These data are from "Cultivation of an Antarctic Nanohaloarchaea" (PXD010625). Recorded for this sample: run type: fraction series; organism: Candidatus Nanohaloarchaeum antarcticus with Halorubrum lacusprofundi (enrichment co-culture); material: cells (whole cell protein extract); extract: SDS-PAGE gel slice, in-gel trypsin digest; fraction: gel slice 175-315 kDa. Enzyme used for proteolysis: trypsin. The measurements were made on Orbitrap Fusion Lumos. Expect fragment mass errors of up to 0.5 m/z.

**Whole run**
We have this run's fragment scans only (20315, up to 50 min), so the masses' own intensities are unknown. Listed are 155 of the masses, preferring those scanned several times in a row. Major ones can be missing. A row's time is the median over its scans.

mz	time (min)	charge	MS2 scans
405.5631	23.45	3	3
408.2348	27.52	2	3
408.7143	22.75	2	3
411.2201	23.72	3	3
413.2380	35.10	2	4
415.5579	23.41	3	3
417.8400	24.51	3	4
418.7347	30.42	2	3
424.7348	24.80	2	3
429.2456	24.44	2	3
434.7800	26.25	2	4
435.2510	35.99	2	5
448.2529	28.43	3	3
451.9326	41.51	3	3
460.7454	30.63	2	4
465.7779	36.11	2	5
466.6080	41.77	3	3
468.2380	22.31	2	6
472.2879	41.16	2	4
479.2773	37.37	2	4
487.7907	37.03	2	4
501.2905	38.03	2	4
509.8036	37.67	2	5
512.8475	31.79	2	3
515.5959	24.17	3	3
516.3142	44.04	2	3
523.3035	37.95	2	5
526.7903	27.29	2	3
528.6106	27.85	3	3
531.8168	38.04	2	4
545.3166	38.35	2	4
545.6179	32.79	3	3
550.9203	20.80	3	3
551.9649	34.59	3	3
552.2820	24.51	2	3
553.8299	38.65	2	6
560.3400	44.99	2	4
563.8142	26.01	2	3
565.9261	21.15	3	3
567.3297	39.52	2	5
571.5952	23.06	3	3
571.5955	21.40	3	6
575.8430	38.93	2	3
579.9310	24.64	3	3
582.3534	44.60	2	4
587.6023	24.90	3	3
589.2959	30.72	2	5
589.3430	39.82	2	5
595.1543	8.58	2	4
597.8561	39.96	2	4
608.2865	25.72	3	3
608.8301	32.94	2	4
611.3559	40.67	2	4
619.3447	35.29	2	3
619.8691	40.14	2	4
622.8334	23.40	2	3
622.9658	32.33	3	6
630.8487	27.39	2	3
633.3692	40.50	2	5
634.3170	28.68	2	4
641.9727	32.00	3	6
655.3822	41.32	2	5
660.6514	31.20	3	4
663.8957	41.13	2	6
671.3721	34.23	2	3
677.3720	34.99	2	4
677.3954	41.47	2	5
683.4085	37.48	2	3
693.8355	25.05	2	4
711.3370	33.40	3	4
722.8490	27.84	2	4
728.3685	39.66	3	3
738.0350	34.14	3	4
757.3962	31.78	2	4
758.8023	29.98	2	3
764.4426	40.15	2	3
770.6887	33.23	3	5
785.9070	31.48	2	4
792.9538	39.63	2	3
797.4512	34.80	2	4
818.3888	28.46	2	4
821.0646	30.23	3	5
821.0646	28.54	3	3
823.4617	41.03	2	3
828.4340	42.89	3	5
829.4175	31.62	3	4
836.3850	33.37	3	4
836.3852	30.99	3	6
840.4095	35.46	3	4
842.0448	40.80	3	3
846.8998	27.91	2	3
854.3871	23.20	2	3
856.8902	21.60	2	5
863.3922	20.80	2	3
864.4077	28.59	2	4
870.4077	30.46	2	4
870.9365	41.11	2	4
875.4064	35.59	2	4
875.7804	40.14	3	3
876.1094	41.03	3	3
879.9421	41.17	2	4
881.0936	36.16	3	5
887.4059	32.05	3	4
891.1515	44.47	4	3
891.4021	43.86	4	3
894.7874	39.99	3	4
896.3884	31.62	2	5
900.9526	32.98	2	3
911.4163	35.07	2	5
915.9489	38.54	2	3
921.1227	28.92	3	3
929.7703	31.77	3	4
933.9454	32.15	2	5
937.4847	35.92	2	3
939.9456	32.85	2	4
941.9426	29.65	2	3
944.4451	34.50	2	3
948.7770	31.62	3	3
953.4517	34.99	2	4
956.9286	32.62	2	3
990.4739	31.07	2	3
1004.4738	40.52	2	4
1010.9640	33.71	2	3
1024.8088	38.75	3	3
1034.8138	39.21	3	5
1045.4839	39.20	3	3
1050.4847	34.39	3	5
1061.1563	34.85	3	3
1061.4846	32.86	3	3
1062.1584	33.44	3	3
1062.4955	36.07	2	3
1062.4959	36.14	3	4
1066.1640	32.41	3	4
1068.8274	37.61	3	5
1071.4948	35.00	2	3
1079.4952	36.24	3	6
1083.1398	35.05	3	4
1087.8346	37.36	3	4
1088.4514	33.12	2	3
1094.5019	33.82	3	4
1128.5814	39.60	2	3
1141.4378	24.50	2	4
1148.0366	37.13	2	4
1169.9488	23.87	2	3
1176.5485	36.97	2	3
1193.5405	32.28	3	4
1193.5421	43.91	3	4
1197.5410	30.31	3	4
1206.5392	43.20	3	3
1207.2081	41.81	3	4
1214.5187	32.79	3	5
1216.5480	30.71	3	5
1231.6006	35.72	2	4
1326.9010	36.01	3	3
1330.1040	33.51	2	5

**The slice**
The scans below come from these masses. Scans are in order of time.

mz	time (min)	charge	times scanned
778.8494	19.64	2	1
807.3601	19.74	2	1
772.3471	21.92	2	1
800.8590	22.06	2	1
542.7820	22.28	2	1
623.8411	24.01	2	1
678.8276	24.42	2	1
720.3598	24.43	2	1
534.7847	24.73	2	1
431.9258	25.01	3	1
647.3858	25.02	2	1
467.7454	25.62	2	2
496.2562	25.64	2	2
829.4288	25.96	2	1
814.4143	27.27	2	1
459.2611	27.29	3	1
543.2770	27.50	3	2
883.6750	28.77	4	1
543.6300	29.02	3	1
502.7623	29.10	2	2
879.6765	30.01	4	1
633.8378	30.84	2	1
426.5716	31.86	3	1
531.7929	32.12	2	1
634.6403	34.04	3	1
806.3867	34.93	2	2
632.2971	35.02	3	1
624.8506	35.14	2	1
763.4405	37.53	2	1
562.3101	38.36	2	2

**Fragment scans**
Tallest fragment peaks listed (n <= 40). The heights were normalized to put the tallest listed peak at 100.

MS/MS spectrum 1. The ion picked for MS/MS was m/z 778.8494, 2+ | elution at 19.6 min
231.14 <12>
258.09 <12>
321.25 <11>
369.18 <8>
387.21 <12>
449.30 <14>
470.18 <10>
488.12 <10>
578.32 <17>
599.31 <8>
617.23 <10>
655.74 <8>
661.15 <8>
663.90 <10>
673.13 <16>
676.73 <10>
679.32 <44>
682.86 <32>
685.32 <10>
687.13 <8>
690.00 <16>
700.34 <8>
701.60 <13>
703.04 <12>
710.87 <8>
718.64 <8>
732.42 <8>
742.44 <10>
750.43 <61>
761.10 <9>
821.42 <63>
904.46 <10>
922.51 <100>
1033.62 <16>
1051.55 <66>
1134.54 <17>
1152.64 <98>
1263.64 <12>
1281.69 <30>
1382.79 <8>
Match: SSTETETAATEQSSK [99%]
Ions assigned:
231.14 <12> <none>
258.09 <12> <b3-18>
321.25 <11> <y3>
369.18 <8> <none>
387.21 <12> <b4-18>
449.30 <14> <y4>
470.18 <10> <none>
488.12 <10> <b5-18>
578.32 <17> <y5>
599.31 <8> <none>
617.23 <10> <b6-18>
655.74 <8> <none>
661.15 <8> <none>
663.90 <10> <none>
673.13 <16> <none>
676.73 <10> <none>
679.32 <44> <y6>
682.86 <32> <y13-18^2>
685.32 <10> <none>
687.13 <8> <none>
690.00 <16> <none>
700.34 <8> <none>
701.60 <13> <none>
703.04 <12> <none>
710.87 <8> <none>
718.64 <8> <none>
732.42 <8> <y7-18>
742.44 <10> <none>
750.43 <61> <y7>
761.10 <9> <none>
821.42 <63> <y8>
904.46 <10> <y9-18>
922.51 <100> <y9>
1033.62 <16> <y10-18>
1051.55 <66> <y10>
1134.54 <17> <y11-18>
1152.64 <98> <y11>
1263.64 <12> <y12-18>
1281.69 <30> <y12>
1382.79 <8> <y13>

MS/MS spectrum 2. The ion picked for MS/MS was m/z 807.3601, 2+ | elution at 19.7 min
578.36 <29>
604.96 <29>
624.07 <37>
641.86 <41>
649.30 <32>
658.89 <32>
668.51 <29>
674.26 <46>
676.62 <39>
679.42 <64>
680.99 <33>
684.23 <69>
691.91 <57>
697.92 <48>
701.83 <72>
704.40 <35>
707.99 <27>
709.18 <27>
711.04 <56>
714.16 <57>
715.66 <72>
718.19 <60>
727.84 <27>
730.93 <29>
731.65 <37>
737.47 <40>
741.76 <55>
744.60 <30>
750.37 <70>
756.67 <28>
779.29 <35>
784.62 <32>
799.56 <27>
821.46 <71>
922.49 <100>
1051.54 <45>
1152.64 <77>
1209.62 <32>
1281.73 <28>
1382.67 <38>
Match: no reliable match

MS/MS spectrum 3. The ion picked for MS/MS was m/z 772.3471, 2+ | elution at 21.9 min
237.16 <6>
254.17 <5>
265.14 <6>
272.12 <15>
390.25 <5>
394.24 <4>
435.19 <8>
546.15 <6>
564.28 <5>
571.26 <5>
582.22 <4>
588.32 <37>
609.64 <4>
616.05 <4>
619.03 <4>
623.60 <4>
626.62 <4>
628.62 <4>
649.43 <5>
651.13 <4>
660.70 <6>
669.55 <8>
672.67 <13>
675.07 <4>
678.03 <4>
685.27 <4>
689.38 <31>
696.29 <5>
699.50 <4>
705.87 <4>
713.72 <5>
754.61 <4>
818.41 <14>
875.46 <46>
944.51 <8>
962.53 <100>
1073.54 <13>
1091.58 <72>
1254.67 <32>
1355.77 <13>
Match: STTYESGETPTGGTR [99%]
Ions assigned:
237.16 <6> <none>
254.17 <5> <none>
265.14 <6> <none>
272.12 <15> <b3-18>
390.25 <5> <y4>
394.24 <4> <none>
435.19 <8> <b4-18>
546.15 <6> <none>
564.28 <5> <b5-18>
571.26 <5> <y6-17>
582.22 <4> <b5>
588.32 <37> <y6>
609.64 <4> <none>
616.05 <4> <none>
619.03 <4> <none>
623.60 <4> <none>
626.62 <4> <none>
628.62 <4> <none>
649.43 <5> <none>
651.13 <4> <none>
660.70 <6> <none>
669.55 <8> <y13-18^2>
672.67 <13> <none>
675.07 <4> <none>
678.03 <4> <none>
685.27 <4> <none>
689.38 <31> <y7>
696.29 <5> <none>
699.50 <4> <none>
705.87 <4> <none>
713.72 <5> <none>
754.61 <4> <none>
818.41 <14> <y8>
875.46 <46> <y9>
944.51 <8> <y10-18>
962.53 <100> <y10>
1073.54 <13> <y11-18>
1091.58 <72> <y11>
1254.67 <32> <y12>
1355.77 <13> <y13>

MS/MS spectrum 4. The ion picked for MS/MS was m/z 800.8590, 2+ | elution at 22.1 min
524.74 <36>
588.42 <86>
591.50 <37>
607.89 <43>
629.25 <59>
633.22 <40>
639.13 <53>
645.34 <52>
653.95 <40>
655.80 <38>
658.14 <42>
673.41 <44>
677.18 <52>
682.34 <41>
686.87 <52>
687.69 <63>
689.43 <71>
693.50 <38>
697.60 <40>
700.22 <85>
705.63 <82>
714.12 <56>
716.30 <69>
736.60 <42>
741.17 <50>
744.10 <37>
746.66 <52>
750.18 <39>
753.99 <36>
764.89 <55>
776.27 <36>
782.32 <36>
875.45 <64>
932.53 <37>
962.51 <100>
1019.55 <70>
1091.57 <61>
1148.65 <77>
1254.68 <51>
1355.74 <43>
Match: [Carbamidomethyl]-STTYESGETPTGGTR [15%] / STTYESGE[Carbamidomethyl]TPTGGTR [10%] / STTYE[Carbamidomethyl]SGETPTGGTR [10%]
The fragments leave the site open.
Ions assigned (best match):
524.74 <36> <none>
588.42 <86> <y6>
591.50 <37> <none>
607.89 <43> <none>
629.25 <59> <none>
633.22 <40> <none>
639.13 <53> <none>
645.34 <52> <none>
653.95 <40> <none>
655.80 <38> <none>
658.14 <42> <none>
673.41 <44> <none>
677.18 <52> <none>
682.34 <41> <none>
686.87 <52> <none>
687.69 <63> <none>
689.43 <71> <y7>
693.50 <38> <none>
697.60 <40> <none>
700.22 <85> <none>
705.63 <82> <none>
714.12 <56> <none>
716.30 <69> <none>
736.60 <42> <none>
741.17 <50> <none>
744.10 <37> <none>
746.66 <52> <none>
750.18 <39> <none>
753.99 <36> <none>
764.89 <55> <none>
776.27 <36> <none>
782.32 <36> <none>
875.45 <64> <y9>
932.53 <37> <none>
962.51 <100> <y10>
1019.55 <70> <none>
1091.57 <61> <y11>
1148.65 <77> <none>
1254.68 <51> <y12>
1355.74 <43> <y13>

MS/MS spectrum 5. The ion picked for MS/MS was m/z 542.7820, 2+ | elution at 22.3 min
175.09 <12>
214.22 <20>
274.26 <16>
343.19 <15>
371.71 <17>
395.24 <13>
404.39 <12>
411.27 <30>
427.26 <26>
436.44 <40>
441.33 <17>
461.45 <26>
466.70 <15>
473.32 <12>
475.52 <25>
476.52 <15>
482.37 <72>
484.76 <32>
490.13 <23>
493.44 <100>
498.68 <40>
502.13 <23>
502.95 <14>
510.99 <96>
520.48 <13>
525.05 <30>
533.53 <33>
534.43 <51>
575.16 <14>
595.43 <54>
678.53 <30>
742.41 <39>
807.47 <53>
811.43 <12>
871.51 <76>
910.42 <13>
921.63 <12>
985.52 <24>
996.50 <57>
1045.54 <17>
Match: VNEM[Oxidation]IAHVR [99%]
Ions assigned:
175.09 <12> <y1>
214.22 <20> <b2>
274.26 <16> <y2>
343.19 <15> <b3>
371.71 <17> <y6^2>
395.24 <13> <none>
404.39 <12> <none>
411.27 <30> <y3>
427.26 <26> <y7-18^2>
436.44 <40> <y7^2>
441.33 <17> <none>
461.45 <26> <none>
466.70 <15> <none>
473.32 <12> <none>
475.52 <25> <none>
476.52 <15> <none>
482.37 <72> <y4>
484.76 <32> <none>
490.13 <23> <b4>
493.44 <100> <y8^2>
498.68 <40> <none>
502.13 <23> <none>
502.95 <14> <none>
510.99 <96> <none>
520.48 <13> <none>
525.05 <30> <none>
533.53 <33> <precursor-18^2>
534.43 <51> <none>
575.16 <14> <none>
595.43 <54> <y5>
678.53 <30> <none>
742.41 <39> <y6>
807.47 <53> <none>
811.43 <12> <b7>
871.51 <76> <y7>
910.42 <13> <b8>
921.63 <12> <none>
985.52 <24> <y8>
996.50 <57> <none>
1045.54 <17> <none>

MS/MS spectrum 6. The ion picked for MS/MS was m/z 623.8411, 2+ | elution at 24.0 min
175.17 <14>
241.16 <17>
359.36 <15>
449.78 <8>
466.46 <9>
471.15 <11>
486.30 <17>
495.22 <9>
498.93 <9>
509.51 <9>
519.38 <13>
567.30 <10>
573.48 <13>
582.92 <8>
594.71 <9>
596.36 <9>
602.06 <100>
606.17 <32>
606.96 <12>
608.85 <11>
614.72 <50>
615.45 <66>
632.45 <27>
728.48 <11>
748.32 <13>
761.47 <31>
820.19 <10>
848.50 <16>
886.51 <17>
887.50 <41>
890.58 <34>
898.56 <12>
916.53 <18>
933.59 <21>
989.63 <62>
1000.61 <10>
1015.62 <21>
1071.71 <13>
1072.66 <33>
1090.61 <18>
Match: TRVEEISTVGR [99%]
Ions assigned:
175.17 <14> <y1>
241.16 <17> <b2-17>
359.36 <15> <none>
449.78 <8> <none>
466.46 <9> <none>
471.15 <11> <none>
486.30 <17> <b4>
495.22 <9> <none>
498.93 <9> <none>
509.51 <9> <none>
519.38 <13> <y5>
567.30 <10> <none>
573.48 <13> <y10^2>
582.92 <8> <none>
594.71 <9> <none>
596.36 <9> <none>
602.06 <100> <none>
606.17 <32> <none>
606.96 <12> <none>
608.85 <11> <none>
614.72 <50> <precursor-18^2>
615.45 <66> <none>
632.45 <27> <y6>
728.48 <11> <b6>
748.32 <13> <none>
761.47 <31> <y7>
820.19 <10> <none>
848.50 <16> <none>
886.51 <17> <none>
887.50 <41> <none>
890.58 <34> <y8>
898.56 <12> <b8-18>
916.53 <18> <b8>
933.59 <21> <none>
989.63 <62> <y9>
1000.61 <10> <none>
1015.62 <21> <b9>
1071.71 <13> <none>
1072.66 <33> <b10>
1090.61 <18> <none>

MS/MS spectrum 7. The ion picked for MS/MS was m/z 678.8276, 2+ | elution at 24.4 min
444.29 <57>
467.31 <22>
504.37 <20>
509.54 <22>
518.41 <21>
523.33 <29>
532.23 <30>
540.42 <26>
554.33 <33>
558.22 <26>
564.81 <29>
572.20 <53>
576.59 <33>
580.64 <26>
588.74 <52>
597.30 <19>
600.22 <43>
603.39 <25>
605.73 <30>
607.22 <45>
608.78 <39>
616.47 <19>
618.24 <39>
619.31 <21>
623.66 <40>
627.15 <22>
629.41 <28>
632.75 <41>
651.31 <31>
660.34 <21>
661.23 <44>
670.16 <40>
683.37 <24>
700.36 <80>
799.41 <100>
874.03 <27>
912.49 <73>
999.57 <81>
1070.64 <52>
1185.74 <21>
Match: NGDASLVQQPDGR [99%]
Ions assigned:
444.29 <57> <y4>
467.31 <22> <none>
504.37 <20> <none>
509.54 <22> <none>
518.41 <21> <none>
523.33 <29> <none>
532.23 <30> <none>
540.42 <26> <none>
554.33 <33> <none>
558.22 <26> <b6>
564.81 <29> <none>
572.20 <53> <y5>
576.59 <33> <none>
580.64 <26> <none>
588.74 <52> <none>
597.30 <19> <none>
600.22 <43> <none>
603.39 <25> <none>
605.73 <30> <none>
607.22 <45> <none>
608.78 <39> <none>
616.47 <19> <none>
618.24 <39> <none>
619.31 <21> <none>
623.66 <40> <none>
627.15 <22> <none>
629.41 <28> <none>
632.75 <41> <none>
651.31 <31> <none>
660.34 <21> <none>
661.23 <44> <none>
670.16 <40> <precursor-18^2>
683.37 <24> <y6-17>
700.36 <80> <y6>
799.41 <100> <y7>
874.03 <27> <none>
912.49 <73> <y8>
999.57 <81> <y9>
1070.64 <52> <y10>
1185.74 <21> <y11>

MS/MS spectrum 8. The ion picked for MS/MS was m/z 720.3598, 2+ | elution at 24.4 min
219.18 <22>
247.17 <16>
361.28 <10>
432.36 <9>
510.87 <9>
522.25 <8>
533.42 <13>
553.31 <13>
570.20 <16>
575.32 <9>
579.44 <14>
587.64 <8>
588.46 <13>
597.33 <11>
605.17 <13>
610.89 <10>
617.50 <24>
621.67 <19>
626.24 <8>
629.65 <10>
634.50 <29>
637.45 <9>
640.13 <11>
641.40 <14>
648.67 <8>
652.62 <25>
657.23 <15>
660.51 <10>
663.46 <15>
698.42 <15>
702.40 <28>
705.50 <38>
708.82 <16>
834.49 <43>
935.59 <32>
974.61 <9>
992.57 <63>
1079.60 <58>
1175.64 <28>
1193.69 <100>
Match: FVNSGTEATTSAVR [99%]
Ions assigned:
219.18 <22> <a2>
247.17 <16> <b2>
361.28 <10> <b3>
432.36 <9> <y4>
510.87 <9> <none>
522.25 <8> <none>
533.42 <13> <y5>
553.31 <13> <none>
570.20 <16> <none>
575.32 <9> <none>
579.44 <14> <none>
587.64 <8> <none>
588.46 <13> <b6-18 or y12-18^2>
597.33 <11> <y12^2>
605.17 <13> <none>
610.89 <10> <none>
617.50 <24> <y6-17>
621.67 <19> <none>
626.24 <8> <none>
629.65 <10> <none>
634.50 <29> <y6>
637.45 <9> <none>
640.13 <11> <none>
641.40 <14> <none>
648.67 <8> <none>
652.62 <25> <none>
657.23 <15> <none>
660.51 <10> <none>
663.46 <15> <none>
698.42 <15> <none>
702.40 <28> <none>
705.50 <38> <y7>
708.82 <16> <none>
834.49 <43> <y8>
935.59 <32> <y9>
974.61 <9> <y10-18>
992.57 <63> <y10>
1079.60 <58> <y11>
1175.64 <28> <y12-18>
1193.69 <100> <y12>

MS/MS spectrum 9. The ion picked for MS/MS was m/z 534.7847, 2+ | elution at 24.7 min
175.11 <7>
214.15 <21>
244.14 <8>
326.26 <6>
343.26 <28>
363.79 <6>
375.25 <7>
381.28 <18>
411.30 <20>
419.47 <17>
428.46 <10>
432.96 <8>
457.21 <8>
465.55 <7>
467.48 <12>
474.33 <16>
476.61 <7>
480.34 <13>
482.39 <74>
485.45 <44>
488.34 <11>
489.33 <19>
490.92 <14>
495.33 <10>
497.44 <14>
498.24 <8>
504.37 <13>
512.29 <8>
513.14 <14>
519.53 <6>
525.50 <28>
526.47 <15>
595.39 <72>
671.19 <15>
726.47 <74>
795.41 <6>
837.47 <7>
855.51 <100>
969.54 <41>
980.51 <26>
Against scan 5, this peptide measures about 15.99 Da lighter. Shared peaks include that scan's b2, b3, y1, y3, y4 and y5. Shifted by that mass, divided by the ion's charge: that scan's b4 to 474.33, b7 to 795.41, y6 to 726.47, y6^2 to 363.79, y7 to 855.51.
Match: VNEMIAHVR [99%]
Ions assigned:
175.11 <7> <y1>
214.15 <21> <b2>
244.14 <8> <none>
326.26 <6> <b3-17>
343.26 <28> <b3>
363.79 <6> <y6^2>
375.25 <7> <none>
381.28 <18> <none>
411.30 <20> <y3>
419.47 <17> <y7-18^2>
428.46 <10> <y7^2>
432.96 <8> <none>
457.21 <8> <b4-17>
465.55 <7> <none>
467.48 <12> <none>
474.33 <16> <b4>
476.61 <7> <none>
480.34 <13> <none>
482.39 <74> <y4>
485.45 <44> <y8^2>
488.34 <11> <none>
489.33 <19> <none>
490.92 <14> <none>
495.33 <10> <none>
497.44 <14> <none>
498.24 <8> <none>
504.37 <13> <none>
512.29 <8> <none>
513.14 <14> <none>
519.53 <6> <none>
525.50 <28> <none>
526.47 <15> <none>
595.39 <72> <y5>
671.19 <15> <none>
726.47 <74> <y6>
795.41 <6> <b7>
837.47 <7> <y7-18>
855.51 <100> <y7>
969.54 <41> <y8>
980.51 <26> <none>

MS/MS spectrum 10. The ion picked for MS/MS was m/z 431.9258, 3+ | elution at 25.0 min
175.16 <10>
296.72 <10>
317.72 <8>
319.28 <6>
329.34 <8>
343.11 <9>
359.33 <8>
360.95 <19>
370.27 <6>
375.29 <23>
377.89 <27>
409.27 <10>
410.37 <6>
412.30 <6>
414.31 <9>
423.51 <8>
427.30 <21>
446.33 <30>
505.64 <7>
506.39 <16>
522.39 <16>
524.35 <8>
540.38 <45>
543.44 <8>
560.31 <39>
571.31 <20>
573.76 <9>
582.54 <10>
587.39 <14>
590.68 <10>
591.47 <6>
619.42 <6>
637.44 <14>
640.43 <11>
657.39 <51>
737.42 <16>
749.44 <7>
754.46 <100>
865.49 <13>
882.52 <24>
Match: LGLKQPPNATVR [99%]
Ions assigned:
175.16 <10> <y1>
296.72 <10> <none>
317.72 <8> <none>
319.28 <6> <b6^2>
329.34 <8> <y6^2>
343.11 <9> <none>
359.33 <8> <none>
360.95 <19> <none>
370.27 <6> <none>
375.29 <23> <y3>
377.89 <27> <y7^2>
409.27 <10> <none>
410.37 <6> <none>
412.30 <6> <b4>
414.31 <9> <none>
423.51 <8> <none>
427.30 <21> <none>
446.33 <30> <y4>
505.64 <7> <none>
506.39 <16> <none>
522.39 <16> <b5-18>
524.35 <8> <none>
540.38 <45> <b5>
543.44 <8> <none>
560.31 <39> <y5>
571.31 <20> <none>
573.76 <9> <none>
582.54 <10> <none>
587.39 <14> <none>
590.68 <10> <y11^2>
591.47 <6> <none>
619.42 <6> <b6-18>
637.44 <14> <b6>
640.43 <11> <none>
657.39 <51> <y6>
737.42 <16> <y7-17>
749.44 <7> <none>
754.46 <100> <y7>
865.49 <13> <y8-17>
882.52 <24> <y8>

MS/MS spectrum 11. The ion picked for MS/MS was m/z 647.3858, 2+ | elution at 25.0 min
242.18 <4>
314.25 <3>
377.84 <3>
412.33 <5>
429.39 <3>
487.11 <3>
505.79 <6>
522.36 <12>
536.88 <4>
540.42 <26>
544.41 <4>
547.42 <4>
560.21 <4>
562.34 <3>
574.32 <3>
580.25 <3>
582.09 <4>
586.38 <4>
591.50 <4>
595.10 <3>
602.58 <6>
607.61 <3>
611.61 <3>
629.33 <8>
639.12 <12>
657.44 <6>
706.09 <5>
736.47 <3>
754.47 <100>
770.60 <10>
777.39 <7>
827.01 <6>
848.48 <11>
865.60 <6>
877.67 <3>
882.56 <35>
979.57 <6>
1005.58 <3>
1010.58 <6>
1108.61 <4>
The same neutral mass as scan 10, at another charge and at about the same time. Shared peaks include scan 10's b4, b5, y6, y7, y7^2 and y8.
Match: LGLKQPPNATVR [99%]
Ions assigned:
242.18 <4> <none>
314.25 <3> <none>
377.84 <3> <y7^2>
412.33 <5> <b4>
429.39 <3> <none>
487.11 <3> <none>
505.79 <6> <y9^2>
522.36 <12> <b5-18>
536.88 <4> <none>
540.42 <26> <b5>
544.41 <4> <none>
547.42 <4> <none>
560.21 <4> <none>
562.34 <3> <y10^2>
574.32 <3> <none>
580.25 <3> <none>
582.09 <4> <none>
586.38 <4> <none>
591.50 <4> <none>
595.10 <3> <none>
602.58 <6> <none>
607.61 <3> <none>
611.61 <3> <none>
629.33 <8> <none>
639.12 <12> <precursor-17^2>
657.44 <6> <y6>
706.09 <5> <none>
736.47 <3> <y7-18>
754.47 <100> <y7>
770.60 <10> <none>
777.39 <7> <none>
827.01 <6> <none>
848.48 <11> <b8>
865.60 <6> <none>
877.67 <3> <none>
882.56 <35> <y8>
979.57 <6> <none>
1005.58 <3> <none>
1010.58 <6> <y9>
1108.61 <4> <none>

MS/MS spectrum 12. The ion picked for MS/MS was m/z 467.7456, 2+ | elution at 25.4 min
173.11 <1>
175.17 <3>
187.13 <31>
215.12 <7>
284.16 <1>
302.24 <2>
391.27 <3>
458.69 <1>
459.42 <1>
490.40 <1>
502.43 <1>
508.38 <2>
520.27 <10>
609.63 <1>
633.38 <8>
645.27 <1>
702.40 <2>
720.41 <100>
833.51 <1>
Match: TISIETDR [99%]
Ions assigned:
173.11 <1> <none>
175.17 <3> <y1>
187.13 <31> <a2>
215.12 <7> <b2>
284.16 <1> <none>
302.24 <2> <b3>
391.27 <3> <y3>
458.69 <1> <none>
459.42 <1> <none>
490.40 <1> <none>
502.43 <1> <none>
508.38 <2> <none>
520.27 <10> <y4>
609.63 <1> <none>
633.38 <8> <y5>
645.27 <1> <none>
702.40 <2> <y6-18>
720.41 <100> <y6>
833.51 <1> <none>

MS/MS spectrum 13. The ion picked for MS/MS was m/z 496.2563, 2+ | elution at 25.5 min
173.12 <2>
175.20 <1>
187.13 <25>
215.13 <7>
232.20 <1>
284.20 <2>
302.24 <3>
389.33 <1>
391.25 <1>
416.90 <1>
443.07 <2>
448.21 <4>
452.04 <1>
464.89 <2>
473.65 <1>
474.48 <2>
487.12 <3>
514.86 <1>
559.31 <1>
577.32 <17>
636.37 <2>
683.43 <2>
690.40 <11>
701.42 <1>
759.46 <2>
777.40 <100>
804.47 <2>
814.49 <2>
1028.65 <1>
Against scan 12, this peptide measures about 57.02 Da heavier. Shared peaks include scan 12's b2, b3 and y1. Shifted by that mass: scan 12's y3 to 448.21, y4 to 577.32, y5 to 690.40, y6 to 777.40.
Match: TISIETD[Carbamidomethyl]R [50%] / TISIE[Carbamidomethyl]TDR [20%]
The fragments leave the site open.
Ions assigned (best match):
173.12 <2> <none>
175.20 <1> <y1>
187.13 <25> <a2>
215.13 <7> <b2>
232.20 <1> <none>
284.20 <2> <b3-18>
302.24 <3> <b3>
389.33 <1> <none>
391.25 <1> <none>
416.90 <1> <none>
443.07 <2> <none>
448.21 <4> <y3>
452.04 <1> <none>
464.89 <2> <none>
473.65 <1> <none>
474.48 <2> <none>
487.12 <3> <precursor-18^2>
514.86 <1> <none>
559.31 <1> <y4-18>
577.32 <17> <y4>
636.37 <2> <none>
683.43 <2> <none>
690.40 <11> <y5>
701.42 <1> <none>
759.46 <2> <y6-18>
777.40 <100> <y6>
804.47 <2> <none>
814.49 <2> <none>
1028.65 <1> <none>

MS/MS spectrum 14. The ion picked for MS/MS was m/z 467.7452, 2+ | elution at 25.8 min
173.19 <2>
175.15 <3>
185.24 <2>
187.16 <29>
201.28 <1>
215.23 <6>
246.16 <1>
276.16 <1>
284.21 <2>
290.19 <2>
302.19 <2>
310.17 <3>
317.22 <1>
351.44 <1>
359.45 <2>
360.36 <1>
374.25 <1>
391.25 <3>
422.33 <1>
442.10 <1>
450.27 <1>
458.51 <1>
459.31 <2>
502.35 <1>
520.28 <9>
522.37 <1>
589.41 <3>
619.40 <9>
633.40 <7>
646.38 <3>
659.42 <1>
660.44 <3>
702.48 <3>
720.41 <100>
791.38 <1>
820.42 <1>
Same precursor as scan 12 and at about the same time. Shared peaks include scan 12's b2, y1, y3, y4, y5 and y6.
Match: TISIETDR [99%]
Ions assigned:
173.19 <2> <none>
175.15 <3> <y1>
185.24 <2> <none>
187.16 <29> <a2>
201.28 <1> <none>
215.23 <6> <b2>
246.16 <1> <none>
276.16 <1> <none>
284.21 <2> <none>
290.19 <2> <y2>
302.19 <2> <none>
310.17 <3> <none>
317.22 <1> <none>
351.44 <1> <none>
359.45 <2> <none>
360.36 <1> <none>
374.25 <1> <none>
391.25 <3> <y3>
422.33 <1> <none>
442.10 <1> <none>
450.27 <1> <none>
458.51 <1> <none>
459.31 <2> <none>
502.35 <1> <none>
520.28 <9> <y4>
522.37 <1> <none>
589.41 <3> <none>
619.40 <9> <none>
633.40 <7> <y5>
646.38 <3> <none>
659.42 <1> <none>
660.44 <3> <none>
702.48 <3> <y6-18>
720.41 <100> <y6>
791.38 <1> <none>
820.42 <1> <none>

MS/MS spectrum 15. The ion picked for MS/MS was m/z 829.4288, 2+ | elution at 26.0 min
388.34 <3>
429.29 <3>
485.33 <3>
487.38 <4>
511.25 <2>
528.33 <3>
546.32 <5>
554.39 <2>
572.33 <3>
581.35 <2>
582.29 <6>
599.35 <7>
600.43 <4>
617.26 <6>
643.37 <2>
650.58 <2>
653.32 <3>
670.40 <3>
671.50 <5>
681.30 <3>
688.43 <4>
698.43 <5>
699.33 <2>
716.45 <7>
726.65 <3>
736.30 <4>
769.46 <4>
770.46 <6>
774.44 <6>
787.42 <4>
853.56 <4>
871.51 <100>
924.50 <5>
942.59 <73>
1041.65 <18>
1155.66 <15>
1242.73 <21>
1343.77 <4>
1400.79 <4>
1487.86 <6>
Match: AVSGTSNVAPGTEVNVR [99%]
Ions assigned:
388.34 <3> <none>
429.29 <3> <none>
485.33 <3> <b6-18>
487.38 <4> <y4>
511.25 <2> <none>
528.33 <3> <none>
546.32 <5> <none>
554.39 <2> <none>
572.33 <3> <none>
581.35 <2> <none>
582.29 <6> <none>
599.35 <7> <none>
600.43 <4> <none>
617.26 <6> <b7>
643.37 <2> <none>
650.58 <2> <none>
653.32 <3> <none>
670.40 <3> <none>
671.50 <5> <none>
681.30 <3> <none>
688.43 <4> <a8>
698.43 <5> <b8-18>
699.33 <2> <none>
716.45 <7> <b8>
726.65 <3> <none>
736.30 <4> <none>
769.46 <4> <b9-18>
770.46 <6> <b9-17>
774.44 <6> <y7>
787.42 <4> <b9>
853.56 <4> <y8-18>
871.51 <100> <y8>
924.50 <5> <none>
942.59 <73> <y9>
1041.65 <18> <y10>
1155.66 <15> <y11>
1242.73 <21> <y12>
1343.77 <4> <y13>
1400.79 <4> <y14>
1487.86 <6> <y15>

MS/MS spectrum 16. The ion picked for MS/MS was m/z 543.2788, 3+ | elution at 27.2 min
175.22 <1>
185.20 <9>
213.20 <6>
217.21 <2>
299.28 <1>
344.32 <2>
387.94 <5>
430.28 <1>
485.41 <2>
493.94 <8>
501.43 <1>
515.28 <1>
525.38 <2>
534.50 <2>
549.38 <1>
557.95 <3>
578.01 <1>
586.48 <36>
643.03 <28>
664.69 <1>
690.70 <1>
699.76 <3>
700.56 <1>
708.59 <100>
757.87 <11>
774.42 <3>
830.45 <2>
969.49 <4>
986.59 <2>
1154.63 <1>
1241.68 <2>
Match: LVMIGQPDQEGRER [99%]
Ions assigned:
175.22 <1> <none>
185.20 <9> <a2>
213.20 <6> <b2>
217.21 <2> <none>
299.28 <1> <none>
344.32 <2> <b3>
387.94 <5> <y6^2>
430.28 <1> <none>
485.41 <2> <none>
493.94 <8> <y8^2>
501.43 <1> <none>
515.28 <1> <none>
525.38 <2> <none>
534.50 <2> <none>
549.38 <1> <none>
557.95 <3> <y9^2>
578.01 <1> <none>
586.48 <36> <y10^2>
643.03 <28> <y11^2>
664.69 <1> <none>
690.70 <1> <none>
699.76 <3> <none>
700.56 <1> <none>
708.59 <100> <y12^2>
757.87 <11> <y13^2>
774.42 <3> <y6>
830.45 <2> <none>
969.49 <4> <y8-17>
986.59 <2> <y8>
1154.63 <1> <none>
1241.68 <2> <none>

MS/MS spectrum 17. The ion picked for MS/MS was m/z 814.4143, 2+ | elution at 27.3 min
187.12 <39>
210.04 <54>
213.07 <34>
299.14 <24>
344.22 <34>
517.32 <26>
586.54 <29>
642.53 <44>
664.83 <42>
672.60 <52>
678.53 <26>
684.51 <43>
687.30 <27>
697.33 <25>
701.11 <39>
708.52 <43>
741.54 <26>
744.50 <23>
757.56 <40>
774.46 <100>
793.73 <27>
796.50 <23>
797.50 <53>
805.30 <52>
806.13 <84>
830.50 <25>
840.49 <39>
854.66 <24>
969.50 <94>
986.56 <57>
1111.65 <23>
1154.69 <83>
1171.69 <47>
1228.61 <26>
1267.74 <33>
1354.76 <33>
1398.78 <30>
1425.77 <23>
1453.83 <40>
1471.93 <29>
The same neutral mass as scan 16, at another charge and at about the same time. Shared peaks include that scan's b2, b3, y6, y8, y10^2 and y12^2.
Match: LVMIGQPDQEGRER [99%]
Ions assigned:
187.12 <39> <none>
210.04 <54> <none>
213.07 <34> <b2>
299.14 <24> <none>
344.22 <34> <b3>
517.32 <26> <y4>
586.54 <29> <y10^2>
642.53 <44> <b6>
664.83 <42> <none>
672.60 <52> <none>
678.53 <26> <none>
684.51 <43> <none>
687.30 <27> <none>
697.33 <25> <none>
701.11 <39> <none>
708.52 <43> <y12^2>
741.54 <26> <none>
744.50 <23> <none>
757.56 <40> <none>
774.46 <100> <y6>
793.73 <27> <none>
796.50 <23> <none>
797.50 <53> <none>
805.30 <52> <precursor-18^2>
806.13 <84> <none>
830.50 <25> <none>
840.49 <39> <none>
854.66 <24> <b8>
969.50 <94> <none>
986.56 <57> <y8>
1111.65 <23> <b10>
1154.69 <83> <none>
1171.69 <47> <y10>
1228.61 <26> <none>
1267.74 <33> <none>
1354.76 <33> <none>
1398.78 <30> <none>
1425.77 <23> <a13>
1453.83 <40> <b13>
1471.93 <29> <none>

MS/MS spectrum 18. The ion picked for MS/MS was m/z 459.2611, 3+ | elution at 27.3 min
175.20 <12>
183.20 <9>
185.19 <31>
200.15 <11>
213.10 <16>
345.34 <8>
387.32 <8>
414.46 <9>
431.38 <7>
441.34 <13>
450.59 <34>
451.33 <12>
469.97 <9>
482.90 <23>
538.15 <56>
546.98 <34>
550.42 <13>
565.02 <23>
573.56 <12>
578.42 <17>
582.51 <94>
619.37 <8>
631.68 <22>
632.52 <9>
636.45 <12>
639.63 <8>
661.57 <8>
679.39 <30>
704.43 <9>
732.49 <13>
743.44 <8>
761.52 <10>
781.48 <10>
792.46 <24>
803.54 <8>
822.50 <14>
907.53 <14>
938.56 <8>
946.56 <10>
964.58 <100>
Match: LVAQGDLTFKQR [99%]
Ions assigned:
175.20 <12> <y1>
183.20 <9> <none>
185.19 <31> <a2>
200.15 <11> <none>
213.10 <16> <b2>
345.34 <8> <none>
387.32 <8> <none>
414.46 <9> <none>
431.38 <7> <y3>
441.34 <13> <a5>
450.59 <34> <none>
451.33 <12> <b5-18>
469.97 <9> <none>
482.90 <23> <y8^2>
538.15 <56> <none>
546.98 <34> <y9^2>
550.42 <13> <none>
565.02 <23> <none>
573.56 <12> <none>
578.42 <17> <y4>
582.51 <94> <y10^2>
619.37 <8> <none>
631.68 <22> <none>
632.52 <9> <none>
636.45 <12> <none>
639.63 <8> <none>
661.57 <8> <none>
679.39 <30> <y5>
704.43 <9> <none>
732.49 <13> <none>
743.44 <8> <none>
761.52 <10> <none>
781.48 <10> <b8-17>
792.46 <24> <y6>
803.54 <8> <none>
822.50 <14> <none>
907.53 <14> <y7>
938.56 <8> <none>
946.56 <10> <y8-18>
964.58 <100> <y8>

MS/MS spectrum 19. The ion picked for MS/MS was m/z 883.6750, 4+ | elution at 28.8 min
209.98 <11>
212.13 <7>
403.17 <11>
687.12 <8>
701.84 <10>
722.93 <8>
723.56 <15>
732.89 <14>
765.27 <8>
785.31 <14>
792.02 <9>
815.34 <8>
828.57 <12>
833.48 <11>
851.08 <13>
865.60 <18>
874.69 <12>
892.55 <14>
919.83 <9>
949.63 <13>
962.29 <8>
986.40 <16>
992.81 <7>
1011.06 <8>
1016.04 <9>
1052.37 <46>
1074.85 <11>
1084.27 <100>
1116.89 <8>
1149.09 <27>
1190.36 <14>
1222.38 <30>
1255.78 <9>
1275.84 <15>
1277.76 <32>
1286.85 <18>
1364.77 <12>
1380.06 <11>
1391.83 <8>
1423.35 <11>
Match: AGATADAESGEEFEPVEAARPETPVKPM[Oxidation]TATEVK [90%]
Ions assigned:
209.98 <11> <none>
212.13 <7> <none>
403.17 <11> <none>
687.12 <8> <b8>
701.84 <10> <none>
722.93 <8> <none>
723.56 <15> <none>
732.89 <14> <none>
765.27 <8> <none>
785.31 <14> <none>
792.02 <9> <none>
815.34 <8> <y22^3>
828.57 <12> <none>
833.48 <11> <none>
851.08 <13> <none>
865.60 <18> <none>
874.69 <12> <none>
892.55 <14> <y8>
919.83 <9> <none>
949.63 <13> <none>
962.29 <8> <b28^3>
986.40 <16> <none>
992.81 <7> <none>
1011.06 <8> <none>
1016.04 <9> <y28^3>
1052.37 <46> <none>
1074.85 <11> <none>
1084.27 <100> <y20^2>
1116.89 <8> <none>
1149.09 <27> <y21^2>
1190.36 <14> <none>
1222.38 <30> <y22^2>
1255.78 <9> <none>
1275.84 <15> <none>
1277.76 <32> <y23-18^2>
1286.85 <18> <y23^2>
1364.77 <12> <none>
1380.06 <11> <y25^2>
1391.83 <8> <none>
1423.35 <11> <y26^2>

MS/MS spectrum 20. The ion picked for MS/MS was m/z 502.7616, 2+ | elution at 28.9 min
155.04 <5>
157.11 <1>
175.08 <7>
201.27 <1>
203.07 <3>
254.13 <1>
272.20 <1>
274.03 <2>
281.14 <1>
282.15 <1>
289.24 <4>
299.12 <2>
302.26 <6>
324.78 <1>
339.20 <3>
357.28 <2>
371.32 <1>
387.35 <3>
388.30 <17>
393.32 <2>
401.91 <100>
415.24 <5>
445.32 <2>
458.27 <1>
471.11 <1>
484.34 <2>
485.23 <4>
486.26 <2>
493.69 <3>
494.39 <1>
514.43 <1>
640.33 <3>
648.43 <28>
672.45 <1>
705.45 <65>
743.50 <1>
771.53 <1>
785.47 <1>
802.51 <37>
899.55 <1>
Match: DSPGFIVNR [99%]
Ions assigned:
155.04 <5> <none>
157.11 <1> <none>
175.08 <7> <none>
201.27 <1> <none>
203.07 <3> <b2>
254.13 <1> <none>
272.20 <1> <none>
274.03 <2> <none>
281.14 <1> <none>
282.15 <1> <none>
289.24 <4> <y2>
299.12 <2> <none>
302.26 <6> <none>
324.78 <1> <none>
339.20 <3> <b4-18>
357.28 <2> <none>
371.32 <1> <none>
387.35 <3> <none>
388.30 <17> <y3>
393.32 <2> <none>
401.91 <100> <y7^2>
415.24 <5> <none>
445.32 <2> <y8^2>
458.27 <1> <none>
471.11 <1> <none>
484.34 <2> <y4-17>
485.23 <4> <none>
486.26 <2> <none>
493.69 <3> <none>
494.39 <1> <none>
514.43 <1> <none>
640.33 <3> <none>
648.43 <28> <y5>
672.45 <1> <none>
705.45 <65> <y6>
743.50 <1> <none>
771.53 <1> <none>
785.47 <1> <none>
802.51 <37> <y7>
899.55 <1> <none>

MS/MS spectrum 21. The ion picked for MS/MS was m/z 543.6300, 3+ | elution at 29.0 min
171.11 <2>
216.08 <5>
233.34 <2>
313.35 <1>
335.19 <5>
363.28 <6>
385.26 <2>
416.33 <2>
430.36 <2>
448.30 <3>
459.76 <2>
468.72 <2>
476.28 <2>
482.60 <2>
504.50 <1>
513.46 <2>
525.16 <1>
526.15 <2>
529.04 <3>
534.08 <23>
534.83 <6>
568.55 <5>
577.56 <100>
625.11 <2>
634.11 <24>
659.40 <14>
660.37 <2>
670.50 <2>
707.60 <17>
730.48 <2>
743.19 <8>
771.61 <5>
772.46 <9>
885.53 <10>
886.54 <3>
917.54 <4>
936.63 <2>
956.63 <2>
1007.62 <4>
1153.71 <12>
Match: SGAFIPGIRPGEQTAK [90%]
Ions assigned:
171.11 <2> <none>
216.08 <5> <b3>
233.34 <2> <none>
313.35 <1> <none>
335.19 <5> <a4>
363.28 <6> <b4>
385.26 <2> <y11^3>
416.33 <2> <none>
430.36 <2> <none>
448.30 <3> <a5>
459.76 <2> <none>
468.72 <2> <none>
476.28 <2> <b5>
482.60 <2> <none>
504.50 <1> <none>
513.46 <2> <none>
525.16 <1> <none>
526.15 <2> <none>
529.04 <3> <y10^2>
534.08 <23> <none>
534.83 <6> <none>
568.55 <5> <y11-18^2>
577.56 <100> <y11^2>
625.11 <2> <none>
634.11 <24> <y12^2>
659.40 <14> <none>
660.37 <2> <none>
670.50 <2> <none>
707.60 <17> <y13^2>
730.48 <2> <y7>
743.19 <8> <y14^2>
771.61 <5> <y15^2>
772.46 <9> <none>
885.53 <10> <none>
886.54 <3> <none>
917.54 <4> <none>
936.63 <2> <none>
956.63 <2> <none>
1007.62 <4> <none>
1153.71 <12> <y11>

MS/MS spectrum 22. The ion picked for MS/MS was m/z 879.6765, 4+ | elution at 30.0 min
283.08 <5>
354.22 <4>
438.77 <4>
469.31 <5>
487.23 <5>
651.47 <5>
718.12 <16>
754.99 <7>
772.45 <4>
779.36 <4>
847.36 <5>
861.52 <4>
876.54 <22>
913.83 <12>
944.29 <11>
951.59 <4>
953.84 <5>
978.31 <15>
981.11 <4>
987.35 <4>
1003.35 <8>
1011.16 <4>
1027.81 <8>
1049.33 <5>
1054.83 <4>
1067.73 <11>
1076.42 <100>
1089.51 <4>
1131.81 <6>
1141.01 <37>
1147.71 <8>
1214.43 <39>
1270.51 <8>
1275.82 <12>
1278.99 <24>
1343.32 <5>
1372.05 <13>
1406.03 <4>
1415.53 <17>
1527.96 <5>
Relative to scan 19, the neutral mass is about 15.99 Da lighter. Shifted by that mass, divided by the ion's charge: scan 19's y8 to 876.54, y20^2 to 1076.42, y21^2 to 1141.01, y22^2 to 1214.43, y23^2 to 1278.99.
Match: AGATADAESGEEFEPVEAARPETPVKPMTATEVK [90%]
Ions assigned:
283.08 <5> <b4-18>
354.22 <4> <b5-18>
438.77 <4> <y8^2>
469.31 <5> <b6-18>
487.23 <5> <b6>
651.47 <5> <y12^2>
718.12 <16> <y20^3>
754.99 <7> <none>
772.45 <4> <none>
779.36 <4> <y7>
847.36 <5> <none>
861.52 <4> <none>
876.54 <22> <y8>
913.83 <12> <y17^2>
944.29 <11> <y26^3>
951.59 <4> <none>
953.84 <5> <none>
978.31 <15> <y18^2>
981.11 <4> <none>
987.35 <4> <none>
1003.35 <8> <none>
1011.16 <4> <none>
1027.81 <8> <y19^2>
1049.33 <5> <none>
1054.83 <4> <none>
1067.73 <11> <none>
1076.42 <100> <y20^2>
1089.51 <4> <b12>
1131.81 <6> <y21-18^2>
1141.01 <37> <y21^2>
1147.71 <8> <none>
1214.43 <39> <y22^2>
1270.51 <8> <none>
1275.82 <12> <none>
1278.99 <24> <y23^2>
1343.32 <5> <y24^2>
1372.05 <13> <y25^2>
1406.03 <4> <none>
1415.53 <17> <y26^2>
1527.96 <5> <y14>

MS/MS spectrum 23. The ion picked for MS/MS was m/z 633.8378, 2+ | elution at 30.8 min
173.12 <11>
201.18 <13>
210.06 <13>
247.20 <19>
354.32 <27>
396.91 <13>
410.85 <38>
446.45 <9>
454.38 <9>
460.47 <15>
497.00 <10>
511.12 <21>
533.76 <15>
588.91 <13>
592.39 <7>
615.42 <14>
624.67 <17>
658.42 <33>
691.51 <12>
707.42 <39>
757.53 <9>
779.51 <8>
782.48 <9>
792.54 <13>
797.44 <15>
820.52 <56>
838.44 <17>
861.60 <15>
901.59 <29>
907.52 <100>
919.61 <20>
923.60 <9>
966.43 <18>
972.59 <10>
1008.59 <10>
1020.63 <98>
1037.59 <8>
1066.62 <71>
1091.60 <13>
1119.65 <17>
Match: AEPGRPAIDIVE [99%]
Ions assigned:
173.12 <11> <a2>
201.18 <13> <b2>
210.06 <13> <none>
247.20 <19> <y2>
354.32 <27> <none>
396.91 <13> <b8^2>
410.85 <38> <none>
446.45 <9> <none>
454.38 <9> <b9^2>
460.47 <15> <none>
497.00 <10> <none>
511.12 <21> <none>
533.76 <15> <y10^2>
588.91 <13> <none>
592.39 <7> <none>
615.42 <14> <none>
624.67 <17> <none>
658.42 <33> <none>
691.51 <12> <none>
707.42 <39> <none>
757.53 <9> <none>
779.51 <8> <none>
782.48 <9> <none>
792.54 <13> <b8>
797.44 <15> <none>
820.52 <56> <none>
838.44 <17> <none>
861.60 <15> <none>
901.59 <29> <none>
907.52 <100> <b9>
919.61 <20> <none>
923.60 <9> <none>
966.43 <18> <none>
972.59 <10> <none>
1008.59 <10> <none>
1020.63 <98> <b10>
1037.59 <8> <none>
1066.62 <71> <y10>
1091.60 <13> <none>
1119.65 <17> <b11>

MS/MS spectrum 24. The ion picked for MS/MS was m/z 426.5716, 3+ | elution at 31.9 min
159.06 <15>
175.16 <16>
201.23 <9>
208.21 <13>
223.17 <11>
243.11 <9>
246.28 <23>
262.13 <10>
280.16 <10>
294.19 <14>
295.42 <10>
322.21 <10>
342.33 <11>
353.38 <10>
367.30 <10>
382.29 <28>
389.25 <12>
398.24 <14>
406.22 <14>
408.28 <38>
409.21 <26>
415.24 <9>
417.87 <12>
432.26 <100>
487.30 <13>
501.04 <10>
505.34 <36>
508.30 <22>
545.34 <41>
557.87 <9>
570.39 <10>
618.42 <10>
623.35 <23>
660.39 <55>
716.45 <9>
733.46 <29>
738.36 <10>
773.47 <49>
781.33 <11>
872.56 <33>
Match: YNKVIDIWAR [99%]
Ions assigned:
159.06 <15> <Imm-W>
175.16 <16> <y1>
201.23 <9> <none>
208.21 <13> <none>
223.17 <11> <none>
243.11 <9> <none>
246.28 <23> <y2>
262.13 <10> <none>
280.16 <10> <none>
294.19 <14> <none>
295.42 <10> <none>
322.21 <10> <none>
342.33 <11> <none>
353.38 <10> <none>
367.30 <10> <b6^2>
382.29 <28> <none>
389.25 <12> <b3-17>
398.24 <14> <none>
406.22 <14> <b3>
408.28 <38> <none>
409.21 <26> <none>
415.24 <9> <none>
417.87 <12> <none>
432.26 <100> <y3>
487.30 <13> <b4-18>
501.04 <10> <y8^2>
505.34 <36> <b4>
508.30 <22> <none>
545.34 <41> <y4>
557.87 <9> <y9^2>
570.39 <10> <none>
618.42 <10> <b5>
623.35 <23> <none>
660.39 <55> <y5>
716.45 <9> <b6-17>
733.46 <29> <b6>
738.36 <10> <none>
773.47 <49> <y6>
781.33 <11> <none>
872.56 <33> <y7>

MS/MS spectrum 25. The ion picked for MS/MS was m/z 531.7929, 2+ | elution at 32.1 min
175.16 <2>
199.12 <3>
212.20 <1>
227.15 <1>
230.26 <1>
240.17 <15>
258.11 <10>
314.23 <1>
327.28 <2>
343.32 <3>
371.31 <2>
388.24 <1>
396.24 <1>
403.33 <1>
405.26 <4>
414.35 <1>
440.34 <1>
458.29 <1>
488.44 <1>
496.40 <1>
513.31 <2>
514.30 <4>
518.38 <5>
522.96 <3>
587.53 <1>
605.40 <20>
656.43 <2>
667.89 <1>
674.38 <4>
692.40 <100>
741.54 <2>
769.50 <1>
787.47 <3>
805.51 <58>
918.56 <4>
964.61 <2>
Match: GSIISSLTER [99%]
Ions assigned:
175.16 <2> <y1>
199.12 <3> <none>
212.20 <1> <none>
227.15 <1> <none>
230.26 <1> <none>
240.17 <15> <b3-18>
258.11 <10> <b3>
314.23 <1> <none>
327.28 <2> <none>
343.32 <3> <a4>
371.31 <2> <b4>
388.24 <1> <none>
396.24 <1> <none>
403.33 <1> <none>
405.26 <4> <y3>
414.35 <1> <none>
440.34 <1> <b5-18>
458.29 <1> <b5>
488.44 <1> <none>
496.40 <1> <none>
513.31 <2> <none>
514.30 <4> <none>
518.38 <5> <y4>
522.96 <3> <precursor-18^2>
587.53 <1> <none>
605.40 <20> <y5>
656.43 <2> <none>
667.89 <1> <none>
674.38 <4> <y6-18>
692.40 <100> <y6>
741.54 <2> <none>
769.50 <1> <none>
787.47 <3> <y7-18>
805.51 <58> <y7>
918.56 <4> <y8>
964.61 <2> <none>

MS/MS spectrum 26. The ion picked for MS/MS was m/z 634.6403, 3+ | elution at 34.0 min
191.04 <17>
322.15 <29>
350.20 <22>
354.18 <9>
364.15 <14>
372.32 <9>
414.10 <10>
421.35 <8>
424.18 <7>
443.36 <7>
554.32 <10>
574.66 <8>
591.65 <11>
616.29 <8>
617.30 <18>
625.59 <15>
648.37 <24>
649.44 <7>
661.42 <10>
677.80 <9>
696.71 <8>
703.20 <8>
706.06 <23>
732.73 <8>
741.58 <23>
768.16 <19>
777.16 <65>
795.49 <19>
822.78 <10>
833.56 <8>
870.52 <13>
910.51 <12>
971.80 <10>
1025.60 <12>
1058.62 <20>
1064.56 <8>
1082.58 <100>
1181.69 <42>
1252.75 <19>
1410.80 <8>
Match: YWAAGTAVGDDFPFKEK [99%]
Ions assigned:
191.04 <17> <none>
322.15 <29> <a2>
350.20 <22> <b2>
354.18 <9> <none>
364.15 <14> <none>
372.32 <9> <none>
414.10 <10> <none>
421.35 <8> <b3>
424.18 <7> <none>
443.36 <7> <none>
554.32 <10> <b11^2>
574.66 <8> <none>
591.65 <11> <y10^2>
616.29 <8> <none>
617.30 <18> <none>
625.59 <15> <none>
648.37 <24> <y5>
649.44 <7> <y5 iso1>
661.42 <10> <none>
677.80 <9> <y12^2>
696.71 <8> <y13-18^2>
703.20 <8> <none>
706.06 <23> <y13^2>
732.73 <8> <none>
741.58 <23> <y14^2>
768.16 <19> <y15-18^2>
777.16 <65> <y15^2>
795.49 <19> <y6>
822.78 <10> <none>
833.56 <8> <none>
870.52 <13> <none>
910.51 <12> <y7>
971.80 <10> <none>
1025.60 <12> <y8>
1058.62 <20> <none>
1064.56 <8> <y9-18>
1082.58 <100> <y9>
1181.69 <42> <y10>
1252.75 <19> <y11>
1410.80 <8> <y13>

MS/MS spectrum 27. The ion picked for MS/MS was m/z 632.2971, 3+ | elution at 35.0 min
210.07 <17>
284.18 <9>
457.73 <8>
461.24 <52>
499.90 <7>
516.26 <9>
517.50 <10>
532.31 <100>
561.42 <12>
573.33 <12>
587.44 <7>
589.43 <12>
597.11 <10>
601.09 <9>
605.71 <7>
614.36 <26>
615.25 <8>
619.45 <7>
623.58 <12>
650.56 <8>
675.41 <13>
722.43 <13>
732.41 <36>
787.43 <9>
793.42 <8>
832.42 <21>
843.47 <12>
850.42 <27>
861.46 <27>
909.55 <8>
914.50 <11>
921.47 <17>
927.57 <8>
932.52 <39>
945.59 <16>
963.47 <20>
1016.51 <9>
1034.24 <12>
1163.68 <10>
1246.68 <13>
Match: AATTDFADGIAETVAGNDR [90%]
Ions assigned:
210.07 <17> <none>
284.18 <9> <none>
457.73 <8> <y9-18^2>
461.24 <52> <y4>
499.90 <7> <none>
516.26 <9> <none>
517.50 <10> <none>
532.31 <100> <y5>
561.42 <12> <none>
573.33 <12> <b12-18^2>
587.44 <7> <none>
589.43 <12> <none>
597.11 <10> <none>
601.09 <9> <none>
605.71 <7> <none>
614.36 <26> <y6-17>
615.25 <8> <y6-17 iso1>
619.45 <7> <none>
623.58 <12> <none>
650.56 <8> <none>
675.41 <13> <none>
722.43 <13> <none>
732.41 <36> <y7>
787.43 <9> <none>
793.42 <8> <b8>
832.42 <21> <b9-18>
843.47 <12> <y8-18>
850.42 <27> <b9>
861.46 <27> <y8>
909.55 <8> <none>
914.50 <11> <y9-18>
921.47 <17> <none>
927.57 <8> <none>
932.52 <39> <y9>
945.59 <16> <none>
963.47 <20> <b10>
1016.51 <9> <b11-18>
1034.24 <12> <none>
1163.68 <10> <b12>
1246.68 <13> <none>

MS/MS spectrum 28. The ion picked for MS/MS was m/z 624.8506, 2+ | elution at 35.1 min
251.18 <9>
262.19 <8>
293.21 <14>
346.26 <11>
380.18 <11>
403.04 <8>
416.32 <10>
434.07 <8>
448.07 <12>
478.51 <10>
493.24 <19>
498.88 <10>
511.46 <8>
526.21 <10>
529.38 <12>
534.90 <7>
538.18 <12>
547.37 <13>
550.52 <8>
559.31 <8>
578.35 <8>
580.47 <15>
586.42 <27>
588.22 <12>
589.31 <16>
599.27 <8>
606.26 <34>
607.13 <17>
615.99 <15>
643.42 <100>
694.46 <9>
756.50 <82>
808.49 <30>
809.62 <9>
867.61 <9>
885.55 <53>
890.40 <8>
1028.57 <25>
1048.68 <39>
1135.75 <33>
Match: LSYELGGLAGIR [99%]
Ions assigned:
251.18 <9> <none>
262.19 <8> <none>
293.21 <14> <none>
346.26 <11> <b3-18>
380.18 <11> <none>
403.04 <8> <none>
416.32 <10> <y4>
434.07 <8> <none>
448.07 <12> <none>
478.51 <10> <none>
493.24 <19> <b4>
498.88 <10> <none>
511.46 <8> <y5-18>
526.21 <10> <none>
529.38 <12> <y5>
534.90 <7> <none>
538.18 <12> <none>
547.37 <13> <none>
550.52 <8> <none>
559.31 <8> <none>
578.35 <8> <a5>
580.47 <15> <none>
586.42 <27> <y6>
588.22 <12> <none>
589.31 <16> <b5-17>
599.27 <8> <none>
606.26 <34> <b5>
607.13 <17> <b5 iso1>
615.99 <15> <precursor-18^2>
643.42 <100> <y7>
694.46 <9> <none>
756.50 <82> <y8>
808.49 <30> <none>
809.62 <9> <none>
867.61 <9> <y9-18>
885.55 <53> <y9>
890.40 <8> <none>
1028.57 <25> <none>
1048.68 <39> <y10>
1135.75 <33> <y11>

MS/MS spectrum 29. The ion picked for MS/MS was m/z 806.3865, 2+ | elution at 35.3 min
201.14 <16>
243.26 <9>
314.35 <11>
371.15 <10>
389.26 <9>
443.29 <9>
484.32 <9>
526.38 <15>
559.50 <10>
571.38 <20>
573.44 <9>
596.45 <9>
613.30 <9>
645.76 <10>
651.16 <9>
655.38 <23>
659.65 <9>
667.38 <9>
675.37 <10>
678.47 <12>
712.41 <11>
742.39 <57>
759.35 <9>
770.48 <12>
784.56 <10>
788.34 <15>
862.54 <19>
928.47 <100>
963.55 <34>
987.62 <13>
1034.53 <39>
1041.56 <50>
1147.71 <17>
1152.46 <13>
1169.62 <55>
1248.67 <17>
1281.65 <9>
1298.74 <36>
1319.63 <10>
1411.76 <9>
Match: AELEQLWSETSYR [99%]
Ions assigned:
201.14 <16> <b2>
243.26 <9> <none>
314.35 <11> <b3>
371.15 <10> <none>
389.26 <9> <none>
443.29 <9> <b4>
484.32 <9> <none>
526.38 <15> <y4>
559.50 <10> <none>
571.38 <20> <b5>
573.44 <9> <none>
596.45 <9> <none>
613.30 <9> <none>
645.76 <10> <none>
651.16 <9> <none>
655.38 <23> <y5>
659.65 <9> <none>
667.38 <9> <b6-17>
675.37 <10> <none>
678.47 <12> <none>
712.41 <11> <none>
742.39 <57> <y6>
759.35 <9> <none>
770.48 <12> <none>
784.56 <10> <none>
788.34 <15> <none>
862.54 <19> <none>
928.47 <100> <y7>
963.55 <34> <none>
987.62 <13> <none>
1034.53 <39> <none>
1041.56 <50> <y8>
1147.71 <17> <none>
1152.46 <13> <none>
1169.62 <55> <y9>
1248.67 <17> <none>
1281.65 <9> <y10-17>
1298.74 <36> <y10>
1319.63 <10> <none>
1411.76 <9> <y11>

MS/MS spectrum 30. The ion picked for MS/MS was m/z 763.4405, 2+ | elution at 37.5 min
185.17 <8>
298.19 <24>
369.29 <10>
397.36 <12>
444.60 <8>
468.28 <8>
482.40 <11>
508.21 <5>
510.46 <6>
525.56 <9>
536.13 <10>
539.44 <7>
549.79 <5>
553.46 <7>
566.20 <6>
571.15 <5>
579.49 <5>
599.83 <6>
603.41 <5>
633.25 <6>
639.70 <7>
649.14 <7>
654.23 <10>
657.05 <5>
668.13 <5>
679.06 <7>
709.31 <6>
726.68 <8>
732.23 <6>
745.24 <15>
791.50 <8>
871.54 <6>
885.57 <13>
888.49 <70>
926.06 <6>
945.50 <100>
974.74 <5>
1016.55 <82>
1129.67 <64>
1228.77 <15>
Match: ALLVLAGPPEYLNR [99%]
Ions assigned:
185.17 <8> <b2>
298.19 <24> <b3>
369.29 <10> <a4>
397.36 <12> <b4>
444.60 <8> <none>
468.28 <8> <none>
482.40 <11> <a5>
508.21 <5> <none>
510.46 <6> <b5>
525.56 <9> <none>
536.13 <10> <none>
539.44 <7> <none>
549.79 <5> <none>
553.46 <7> <a6>
566.20 <6> <none>
571.15 <5> <none>
579.49 <5> <none>
599.83 <6> <none>
603.41 <5> <none>
633.25 <6> <none>
639.70 <7> <none>
649.14 <7> <none>
654.23 <10> <none>
657.05 <5> <none>
668.13 <5> <none>
679.06 <7> <none>
709.31 <6> <none>
726.68 <8> <none>
732.23 <6> <none>
745.24 <15> <none>
791.50 <8> <y6>
871.54 <6> <y7-17>
885.57 <13> <none>
888.49 <70> <y7>
926.06 <6> <none>
945.50 <100> <y8>
974.74 <5> <none>
1016.55 <82> <y9>
1129.67 <64> <y10>
1228.77 <15> <y11>

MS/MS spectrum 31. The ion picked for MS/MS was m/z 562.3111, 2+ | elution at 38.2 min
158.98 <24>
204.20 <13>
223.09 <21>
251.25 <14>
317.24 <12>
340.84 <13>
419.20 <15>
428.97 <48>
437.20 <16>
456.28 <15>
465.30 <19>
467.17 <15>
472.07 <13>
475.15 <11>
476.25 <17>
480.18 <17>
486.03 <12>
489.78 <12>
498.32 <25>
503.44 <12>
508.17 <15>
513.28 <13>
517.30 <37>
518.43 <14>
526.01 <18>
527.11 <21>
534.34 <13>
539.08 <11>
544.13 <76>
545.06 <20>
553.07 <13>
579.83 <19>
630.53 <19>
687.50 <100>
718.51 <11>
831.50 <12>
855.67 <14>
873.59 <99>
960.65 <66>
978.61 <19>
Match: YSWGLSLLGK [99%]
Ions assigned:
158.98 <24> <none>
204.20 <13> <y2>
223.09 <21> <a2>
251.25 <14> <b2>
317.24 <12> <y3>
340.84 <13> <none>
419.20 <15> <b3-18>
428.97 <48> <none>
437.20 <16> <b3>
456.28 <15> <none>
465.30 <19> <none>
467.17 <15> <none>
472.07 <13> <none>
475.15 <11> <none>
476.25 <17> <b4-18>
480.18 <17> <none>
486.03 <12> <none>
489.78 <12> <none>
498.32 <25> <none>
503.44 <12> <none>
508.17 <15> <none>
513.28 <13> <none>
517.30 <37> <y5>
518.43 <14> <y5 iso1>
526.01 <18> <none>
527.11 <21> <none>
534.34 <13> <none>
539.08 <11> <none>
544.13 <76> <none>
545.06 <20> <none>
553.07 <13> <none>
579.83 <19> <none>
630.53 <19> <y6>
687.50 <100> <y7>
718.51 <11> <none>
831.50 <12> <none>
855.67 <14> <none>
873.59 <99> <y8>
960.65 <66> <y9>
978.61 <19> <none>

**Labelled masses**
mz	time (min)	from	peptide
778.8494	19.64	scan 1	SSTETETAATEQSSK
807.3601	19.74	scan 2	no label
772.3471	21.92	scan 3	STTYESGETPTGGTR
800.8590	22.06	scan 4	[Carbamidomethyl]-STTYESGETPTGGTR (only a guess)
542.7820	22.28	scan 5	VNEM[Oxidation]IAHVR
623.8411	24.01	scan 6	TRVEEISTVGR
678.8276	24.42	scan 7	NGDASLVQQPDGR
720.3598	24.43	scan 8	FVNSGTEATTSAVR
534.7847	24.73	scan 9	VNEMIAHVR
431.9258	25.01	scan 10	LGLKQPPNATVR
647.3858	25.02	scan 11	LGLKQPPNATVR
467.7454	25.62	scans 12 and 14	TISIETDR
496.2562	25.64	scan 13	TISIETD[Carbamidomethyl]R (uncertain)
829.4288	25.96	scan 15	AVSGTSNVAPGTEVNVR
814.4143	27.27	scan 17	LVMIGQPDQEGRER
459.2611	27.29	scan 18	LVAQGDLTFKQR
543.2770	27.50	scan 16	LVMIGQPDQEGRER
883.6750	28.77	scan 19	AGATADAESGEEFEPVEAARPETPVKPM[Oxidation]TATEVK
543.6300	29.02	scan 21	SGAFIPGIRPGEQTAK
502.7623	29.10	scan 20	DSPGFIVNR
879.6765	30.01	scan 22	AGATADAESGEEFEPVEAARPETPVKPMTATEVK
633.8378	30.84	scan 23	AEPGRPAIDIVE
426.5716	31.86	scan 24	YNKVIDIWAR
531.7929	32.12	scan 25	GSIISSLTER
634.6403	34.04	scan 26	YWAAGTAVGDDFPFKEK
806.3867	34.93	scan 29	AELEQLWSETSYR
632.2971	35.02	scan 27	AATTDFADGIAETVAGNDR
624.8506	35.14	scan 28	LSYELGGLAGIR
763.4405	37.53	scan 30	ALLVLAGPPEYLNR
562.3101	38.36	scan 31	YSWGLSLLGK